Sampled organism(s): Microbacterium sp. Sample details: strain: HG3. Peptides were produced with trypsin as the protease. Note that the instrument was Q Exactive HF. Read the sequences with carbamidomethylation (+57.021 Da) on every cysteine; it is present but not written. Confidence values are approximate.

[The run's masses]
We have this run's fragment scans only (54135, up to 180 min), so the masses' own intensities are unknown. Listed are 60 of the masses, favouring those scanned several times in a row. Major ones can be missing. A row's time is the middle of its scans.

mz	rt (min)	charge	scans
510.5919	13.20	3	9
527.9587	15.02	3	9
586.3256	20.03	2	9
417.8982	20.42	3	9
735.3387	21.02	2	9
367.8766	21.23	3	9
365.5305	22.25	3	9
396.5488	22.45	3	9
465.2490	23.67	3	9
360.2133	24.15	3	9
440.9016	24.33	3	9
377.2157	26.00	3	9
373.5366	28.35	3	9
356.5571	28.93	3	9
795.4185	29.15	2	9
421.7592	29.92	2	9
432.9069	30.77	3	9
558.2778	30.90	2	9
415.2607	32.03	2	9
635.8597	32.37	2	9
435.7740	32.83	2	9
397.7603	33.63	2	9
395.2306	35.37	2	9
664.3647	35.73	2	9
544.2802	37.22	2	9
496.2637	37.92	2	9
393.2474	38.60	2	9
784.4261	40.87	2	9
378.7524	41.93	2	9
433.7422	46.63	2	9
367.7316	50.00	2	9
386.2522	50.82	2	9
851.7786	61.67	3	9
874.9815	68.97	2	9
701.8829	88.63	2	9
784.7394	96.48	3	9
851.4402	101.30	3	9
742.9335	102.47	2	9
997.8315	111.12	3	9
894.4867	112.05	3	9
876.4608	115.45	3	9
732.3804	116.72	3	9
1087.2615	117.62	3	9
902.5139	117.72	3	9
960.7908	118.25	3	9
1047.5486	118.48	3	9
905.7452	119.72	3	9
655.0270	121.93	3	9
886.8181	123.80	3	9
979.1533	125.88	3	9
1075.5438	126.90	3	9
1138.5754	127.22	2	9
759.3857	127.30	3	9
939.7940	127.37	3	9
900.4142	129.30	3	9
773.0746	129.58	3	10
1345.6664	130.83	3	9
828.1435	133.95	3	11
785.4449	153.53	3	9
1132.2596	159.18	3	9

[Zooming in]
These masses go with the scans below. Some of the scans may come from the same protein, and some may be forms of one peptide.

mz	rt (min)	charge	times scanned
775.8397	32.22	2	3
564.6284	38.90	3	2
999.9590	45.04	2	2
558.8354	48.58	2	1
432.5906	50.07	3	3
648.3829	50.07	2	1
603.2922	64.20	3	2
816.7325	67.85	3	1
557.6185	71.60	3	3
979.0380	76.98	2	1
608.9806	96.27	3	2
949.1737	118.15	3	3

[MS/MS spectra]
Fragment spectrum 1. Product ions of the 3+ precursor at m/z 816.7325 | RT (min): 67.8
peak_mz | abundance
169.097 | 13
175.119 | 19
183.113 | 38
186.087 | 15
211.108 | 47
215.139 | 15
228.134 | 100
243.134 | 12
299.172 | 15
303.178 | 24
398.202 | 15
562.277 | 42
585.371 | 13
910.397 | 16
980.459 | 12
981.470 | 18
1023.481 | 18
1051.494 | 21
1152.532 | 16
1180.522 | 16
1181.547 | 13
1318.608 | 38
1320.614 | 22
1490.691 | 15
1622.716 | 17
Peak labels: nothing assigned
Candidate peptides: no confident match

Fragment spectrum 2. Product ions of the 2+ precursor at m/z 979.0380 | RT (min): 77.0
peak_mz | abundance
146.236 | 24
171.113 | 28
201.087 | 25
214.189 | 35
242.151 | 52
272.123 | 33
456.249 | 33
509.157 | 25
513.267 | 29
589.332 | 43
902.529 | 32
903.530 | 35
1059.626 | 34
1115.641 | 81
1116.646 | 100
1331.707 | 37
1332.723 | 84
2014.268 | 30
Peak labels: 589.332 [y7]; 902.529 [y10]; 1115.641 [y13]; 1331.707 [y15]; 242.151 [b3]; 513.267 [b6]; 272.123 [internal-AEA]; 903.530 [y10+i]; 1116.646 [y13+i]
Candidate peptides:
- AAVAEALSEGGVISLGGGAVTK | high

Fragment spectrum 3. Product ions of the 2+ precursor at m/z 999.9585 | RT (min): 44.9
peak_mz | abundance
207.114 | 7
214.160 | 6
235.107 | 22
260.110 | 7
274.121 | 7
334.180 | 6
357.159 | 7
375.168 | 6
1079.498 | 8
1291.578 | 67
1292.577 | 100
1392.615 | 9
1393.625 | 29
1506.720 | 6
Peak labels: 1079.498 [y10]; 1291.578 [y12]; 1392.615 [y13]; 235.107 [b2]; 334.180 [b3]; 207.114 [a2]; 274.121 [internal-CL]; 357.159 [internal-CLT-H2O]; 375.168 [internal-CLT]; 1292.577 [y12+i]
Candidate peptides:
- AYVCLTPDSTNTETEAAR | high

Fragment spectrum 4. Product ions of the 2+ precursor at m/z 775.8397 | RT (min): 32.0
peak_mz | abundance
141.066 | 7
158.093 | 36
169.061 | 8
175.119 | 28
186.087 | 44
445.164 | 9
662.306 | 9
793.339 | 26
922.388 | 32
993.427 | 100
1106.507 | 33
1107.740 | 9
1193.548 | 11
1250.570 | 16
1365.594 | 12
Peak labels: 175.119 [y1]; 662.306 [y6]; 793.339 [y7]; 922.388 [y8]; 993.427 [y9]; 1106.507 [y10]; 1193.548 [y11]; 1250.570 [y12]; 1365.594 [y13]; 186.087 [b2]; 445.164 [b5]; 169.061 [b2-NH3]; 158.093 [a2]
Candidate peptides:
- NADGSIAEMCGNGVR | very high

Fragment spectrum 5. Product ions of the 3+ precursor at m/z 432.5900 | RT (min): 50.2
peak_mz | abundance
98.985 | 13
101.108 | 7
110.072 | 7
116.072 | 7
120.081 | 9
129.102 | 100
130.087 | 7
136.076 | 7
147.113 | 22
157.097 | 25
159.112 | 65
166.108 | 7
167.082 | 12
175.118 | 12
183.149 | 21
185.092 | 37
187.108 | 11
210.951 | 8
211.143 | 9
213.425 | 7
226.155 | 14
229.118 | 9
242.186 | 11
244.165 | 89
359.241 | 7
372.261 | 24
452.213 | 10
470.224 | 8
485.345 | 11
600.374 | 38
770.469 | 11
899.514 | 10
Peak labels: 147.113 [y1]; 244.165 [y2]; 372.261 [y3]; 485.345 [y4]; 600.374 [y5]; 770.469 [y7]; 899.514 [y8]; 211.143 [b2]; 129.102 [y1-H2O]; 130.087 [y1-NH3]; 226.155 [y2-H2O]; 183.149 [a2]; 470.224 [internal-PSVEG]; 101.108 [K immonium]
Candidate peptides:
- LPSVEGLDLKPK | very high
Protein: Leucine--tRNA ligase (leuS, A0A4Y4B777, Microbacterium maritypicum)

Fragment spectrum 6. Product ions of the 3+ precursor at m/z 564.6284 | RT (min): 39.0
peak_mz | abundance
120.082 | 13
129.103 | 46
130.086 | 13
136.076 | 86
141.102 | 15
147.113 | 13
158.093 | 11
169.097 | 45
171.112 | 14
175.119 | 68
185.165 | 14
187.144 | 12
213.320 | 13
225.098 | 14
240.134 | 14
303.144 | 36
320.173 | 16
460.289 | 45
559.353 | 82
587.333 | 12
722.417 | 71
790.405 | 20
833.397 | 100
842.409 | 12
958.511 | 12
Peak labels: 175.119 [y1]; 460.289 [y4]; 559.353 [y5]; 722.417 [y6]; 320.173 [b2]; 587.333 [b5]; 833.397 [b7]; 158.093 [y1-NH3]; 303.144 [b2-NH3]; 141.102 [internal-PA-CO]; 169.097 [internal-PA]; 171.112 [internal-AV]; 136.076 [Y immonium]
Candidate peptides:
- YRPAVMDHYVTLAR | very high

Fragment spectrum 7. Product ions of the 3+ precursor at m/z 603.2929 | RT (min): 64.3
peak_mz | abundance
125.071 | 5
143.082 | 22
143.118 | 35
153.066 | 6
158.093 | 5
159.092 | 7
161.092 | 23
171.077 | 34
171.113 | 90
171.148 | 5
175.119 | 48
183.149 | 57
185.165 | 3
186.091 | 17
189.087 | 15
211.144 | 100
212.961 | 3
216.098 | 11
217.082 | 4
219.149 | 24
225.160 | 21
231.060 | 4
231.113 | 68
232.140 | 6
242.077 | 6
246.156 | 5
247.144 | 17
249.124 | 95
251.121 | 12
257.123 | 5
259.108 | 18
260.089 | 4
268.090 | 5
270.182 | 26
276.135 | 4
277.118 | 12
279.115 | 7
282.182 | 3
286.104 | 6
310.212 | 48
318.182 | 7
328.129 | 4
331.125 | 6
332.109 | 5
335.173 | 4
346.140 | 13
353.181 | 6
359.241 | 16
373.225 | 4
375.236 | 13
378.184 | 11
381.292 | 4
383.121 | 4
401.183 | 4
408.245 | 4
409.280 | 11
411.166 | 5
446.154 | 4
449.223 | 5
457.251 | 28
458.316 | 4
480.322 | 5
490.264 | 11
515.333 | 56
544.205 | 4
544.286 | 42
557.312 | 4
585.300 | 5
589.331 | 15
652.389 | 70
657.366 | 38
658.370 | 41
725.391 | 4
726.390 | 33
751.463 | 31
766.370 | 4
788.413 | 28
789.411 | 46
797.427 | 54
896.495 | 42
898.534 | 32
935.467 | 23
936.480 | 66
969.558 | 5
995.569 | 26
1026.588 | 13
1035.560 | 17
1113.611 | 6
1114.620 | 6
Peak labels: 175.119 [y1]; 246.156 [y2]; 359.241 [y3]; 458.316 [y4]; 515.333 [y5]; 652.389 [y6]; 751.463 [y7]; 898.534 [y8]; 969.558 [y9]; 1026.588 [y10]; 1113.611 [y11]; 557.312 [y11^2]; 766.370 [y15^2]; 277.118 [b2]; 158.093 [y1-NH3]; 318.182 [y6-NH3^2]; 259.108 [b2-H2O]; 346.140 [b3-H2O]; 249.124 [a2]; 216.098 [internal-SGA]; 242.077 [internal-DSG-H2O]; 260.089 [internal-DSG]; 276.135 [internal-GAF]; 331.125 [internal-DSGA]; 332.109 [internal-TDD]; 1114.620 [y11+i]
Candidate peptides:
- EFSTDDSGAFVHGVLAR | very high
Protein: Transcription antitermination protein NusB (nusB, A0AAJ6ARH0, Microbacterium maritypicum)
Apparently also in the isolation window: VAVFMLSPQGR, 2+, precursor 602.83. Ions: 171.113 [b2]; 232.140 [y2]; 270.182 [b3]; 457.251 [y4]; 544.286 [y5]; 657.366 [y6]; 788.413 [y7]

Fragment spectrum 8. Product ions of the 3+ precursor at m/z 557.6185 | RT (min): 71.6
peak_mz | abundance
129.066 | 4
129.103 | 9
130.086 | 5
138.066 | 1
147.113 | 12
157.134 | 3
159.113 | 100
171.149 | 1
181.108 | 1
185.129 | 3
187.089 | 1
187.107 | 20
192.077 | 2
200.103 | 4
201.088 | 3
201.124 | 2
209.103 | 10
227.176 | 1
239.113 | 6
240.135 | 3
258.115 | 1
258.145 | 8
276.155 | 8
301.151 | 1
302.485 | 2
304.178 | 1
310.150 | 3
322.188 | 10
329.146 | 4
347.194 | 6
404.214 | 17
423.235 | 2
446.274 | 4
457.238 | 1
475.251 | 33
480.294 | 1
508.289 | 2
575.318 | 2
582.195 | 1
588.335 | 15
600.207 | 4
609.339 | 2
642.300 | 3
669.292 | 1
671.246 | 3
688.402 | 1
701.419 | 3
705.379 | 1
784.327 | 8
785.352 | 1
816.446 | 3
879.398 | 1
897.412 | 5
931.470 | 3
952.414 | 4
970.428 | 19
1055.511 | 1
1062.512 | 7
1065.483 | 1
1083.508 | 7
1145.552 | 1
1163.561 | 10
Peak labels: 147.113 [y1]; 276.155 [y2]; 347.194 [y3]; 404.214 [y4]; 475.251 [y5]; 588.335 [y6]; 701.419 [y7]; 816.446 [y8]; 931.470 [y9]; 1062.512 [y10]; 1163.561 [y11]; 187.107 [b2]; 508.289 [b5]; 609.339 [b6]; 970.428 [b9]; 1083.508 [b10]; 129.103 [y1-H2O]; 130.086 [y1-NH3]; 258.145 [y2-H2O]; 457.238 [y5-H2O]; 1145.552 [y11-H2O]; 642.300 [y12-NH3^2]; 952.414 [b9-H2O]; 159.113 [a2]; 480.294 [a5]; 129.066 [internal-AG]; 157.134 [internal-IA-CO]; 181.108 [internal-AH-CO]; 185.129 [internal-IA]; 200.103 [internal-AGA]; 201.088 [internal-AE]; 209.103 [internal-AH]; 227.176 [internal-LL]; 239.113 [internal-HT]; 310.150 [internal-AHT]; 322.188 [internal-IAH]; 329.146 [internal-AGAE]; 423.235 [internal-IAHT]
Candidate peptides:
- SVIAHTMDDLLAGAEK | very high

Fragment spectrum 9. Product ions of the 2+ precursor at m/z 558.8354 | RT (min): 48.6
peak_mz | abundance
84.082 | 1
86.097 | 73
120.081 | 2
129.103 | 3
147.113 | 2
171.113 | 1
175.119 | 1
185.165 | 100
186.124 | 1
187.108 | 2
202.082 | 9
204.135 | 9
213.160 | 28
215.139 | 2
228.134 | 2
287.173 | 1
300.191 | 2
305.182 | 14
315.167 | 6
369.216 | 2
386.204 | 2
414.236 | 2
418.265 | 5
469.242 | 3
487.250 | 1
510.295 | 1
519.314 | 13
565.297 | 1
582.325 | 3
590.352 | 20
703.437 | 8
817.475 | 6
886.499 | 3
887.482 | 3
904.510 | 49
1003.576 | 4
Peak labels: 147.113 [y1]; 204.135 [y2]; 305.182 [y3]; 418.265 [y4]; 519.314 [y5]; 590.352 [y6]; 703.437 [y7]; 817.475 [y8]; 904.510 [y9]; 1003.576 [y10]; 213.160 [b2]; 300.191 [b3]; 414.236 [b4]; 129.103 [y1-H2O]; 186.124 [y2-H2O]; 187.108 [y2-NH3]; 287.173 [y3-H2O]; 886.499 [y9-H2O]; 887.482 [y9-NH3]; 510.295 [b5-NH3]; 185.165 [a2]; 202.082 [internal-SN]; 215.139 [internal-TL]; 228.134 [internal-NL]; 315.167 [internal-SNL]; 386.204 [internal-SNLA]; 84.082 [K-NH3 immonium]; 86.097 [L/I immonium]
Candidate peptides:
- LVSNLATLTGK | very high

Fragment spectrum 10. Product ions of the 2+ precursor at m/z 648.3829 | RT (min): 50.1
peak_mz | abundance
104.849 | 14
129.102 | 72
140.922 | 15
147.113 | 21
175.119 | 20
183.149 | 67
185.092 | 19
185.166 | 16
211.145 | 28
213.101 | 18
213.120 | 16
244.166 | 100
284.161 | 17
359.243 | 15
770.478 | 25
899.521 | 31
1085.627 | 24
Same neutral mass as scan 5, in a different charge state and at about the same time. The peaks in common include that scan's b2, y1, y2, y7 and y8.
Peak labels: 147.113 [y1]; 244.166 [y2]; 770.478 [y7]; 899.521 [y8]; 1085.627 [y10]; 211.145 [b2]; 129.102 [y1-H2O]; 183.149 [a2]; 185.092 [internal-PS]; 284.161 [internal-PSV]
Candidate peptides:
- LPSVEGLDLKPK | high
Protein: Leucine--tRNA ligase (leuS, A0A4Y4B777, Microbacterium maritypicum)

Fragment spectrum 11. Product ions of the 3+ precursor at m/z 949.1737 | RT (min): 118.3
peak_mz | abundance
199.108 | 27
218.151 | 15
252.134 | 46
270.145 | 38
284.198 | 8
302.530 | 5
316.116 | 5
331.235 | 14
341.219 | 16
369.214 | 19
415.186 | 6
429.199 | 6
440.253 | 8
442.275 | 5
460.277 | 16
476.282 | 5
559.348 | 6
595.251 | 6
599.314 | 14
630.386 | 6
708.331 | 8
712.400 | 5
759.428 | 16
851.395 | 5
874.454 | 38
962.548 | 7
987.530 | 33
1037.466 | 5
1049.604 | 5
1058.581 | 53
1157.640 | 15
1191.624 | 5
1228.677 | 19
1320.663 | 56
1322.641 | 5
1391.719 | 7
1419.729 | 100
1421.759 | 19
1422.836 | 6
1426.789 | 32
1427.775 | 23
Peak labels: 218.151 [y2]; 331.235 [y3]; 460.277 [y4]; 559.348 [y5]; 630.386 [y6]; 759.428 [y7]; 874.454 [y8]; 987.530 [y9]; 1058.581 [y10]; 1157.640 [y11]; 1228.677 [y12]; 1426.789 [y14]; 284.198 [b3]; 599.314 [b5]; 712.400 [b6]; 962.548 [b8]; 1191.624 [b10]; 1320.663 [b11]; 1419.729 [b12]; 199.108 [internal-PT]; 252.134 [internal-PTA-H2O]; 270.145 [internal-PTA]; 316.116 [internal-DEA]; 369.214 [internal-VPTA]; 415.186 [internal-DEAV]; 429.199 [internal-AIDE]; 440.253 [internal-PTAVA]
Candidate peptides:
- IAVWEILHNDEVPTAVAIDEAVELAK | very high
Protein: Transcription antitermination protein NusB (nusB, A0AAJ6ARH0, Microbacterium maritypicum)

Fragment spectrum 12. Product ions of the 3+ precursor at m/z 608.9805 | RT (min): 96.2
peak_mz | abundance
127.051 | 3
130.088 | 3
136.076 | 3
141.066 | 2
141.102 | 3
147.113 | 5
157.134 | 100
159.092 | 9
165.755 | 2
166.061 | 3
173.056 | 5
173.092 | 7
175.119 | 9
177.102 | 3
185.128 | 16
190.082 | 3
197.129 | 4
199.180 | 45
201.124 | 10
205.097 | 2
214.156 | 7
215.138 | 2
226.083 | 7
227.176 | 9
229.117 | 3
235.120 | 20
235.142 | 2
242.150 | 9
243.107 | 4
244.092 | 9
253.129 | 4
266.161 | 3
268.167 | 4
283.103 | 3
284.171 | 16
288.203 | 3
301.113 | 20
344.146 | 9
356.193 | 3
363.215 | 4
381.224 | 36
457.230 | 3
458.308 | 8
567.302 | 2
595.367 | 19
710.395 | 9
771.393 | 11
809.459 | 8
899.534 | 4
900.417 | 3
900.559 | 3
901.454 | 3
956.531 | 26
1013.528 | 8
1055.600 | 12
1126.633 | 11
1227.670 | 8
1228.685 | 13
Peak labels: 147.113 [y1]; 284.171 [y2]; 381.224 [y3]; 567.302 [y4]; 771.393 [y6]; 1013.528 [y8]; 227.176 [b2]; 457.230 [b4]; 130.088 [y1-NH3]; 266.161 [y2-H2O]; 363.215 [y3-H2O]; 199.180 [a2]; 344.146 [internal-LDD]; 356.193 [internal-LNQ]; 159.092 [W immonium]
Candidate peptides:
- LLDDLNQLEGFWPHK | very high
Protein: Leucine--tRNA ligase (leuS, A0A4Y4B777, Microbacterium maritypicum)
Apparently also in the isolation window: AIGDQLTAVFVDHGLLR, 3+, precursor 609.00. Ions: 175.119 [y1]; 185.128 [b2]; 242.150 [b3]; 288.203 [y2]; 458.308 [y4]; 595.367 [y5]; 710.395 [y6]; 809.459 [y7]; 956.531 [y8]; 1055.600 [y9]; 1126.633 [y10]

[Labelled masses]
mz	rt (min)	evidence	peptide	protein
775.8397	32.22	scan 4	NADGSIAEMCGNGVR	-
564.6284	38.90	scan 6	YRPAVMDHYVTLAR	-
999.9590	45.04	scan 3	AYVCLTPDSTNTETEAAR	-
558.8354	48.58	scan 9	LVSNLATLTGK	-
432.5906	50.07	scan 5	LPSVEGLDLKPK	leuS
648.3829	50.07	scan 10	LPSVEGLDLKPK	leuS
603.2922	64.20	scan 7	EFSTDDSGAFVHGVLAR	nusB
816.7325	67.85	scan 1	unknown	-
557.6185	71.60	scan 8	SVIAHTMDDLLAGAEK	-
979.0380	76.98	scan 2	AAVAEALSEGGVISLGGGAVTK	-
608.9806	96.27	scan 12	LLDDLNQLEGFWPHK	leuS
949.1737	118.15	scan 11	IAVWEILHNDEVPTAVAIDEAVELAK	nusB

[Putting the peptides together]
- Scans 5, 10 and 12: 2 peptides of Leucine--tRNA ligase (leuS, A0A4Y4B777, Microbacterium maritypicum). These scans cover residues 218-232 and 501-512 of its 863 residues.
- Scans 7 and 11: 2 peptides of Transcription antitermination protein NusB (nusB, A0AAJ6ARH0, Microbacterium maritypicum). These scans cover residues 89-131 of its 136 residues.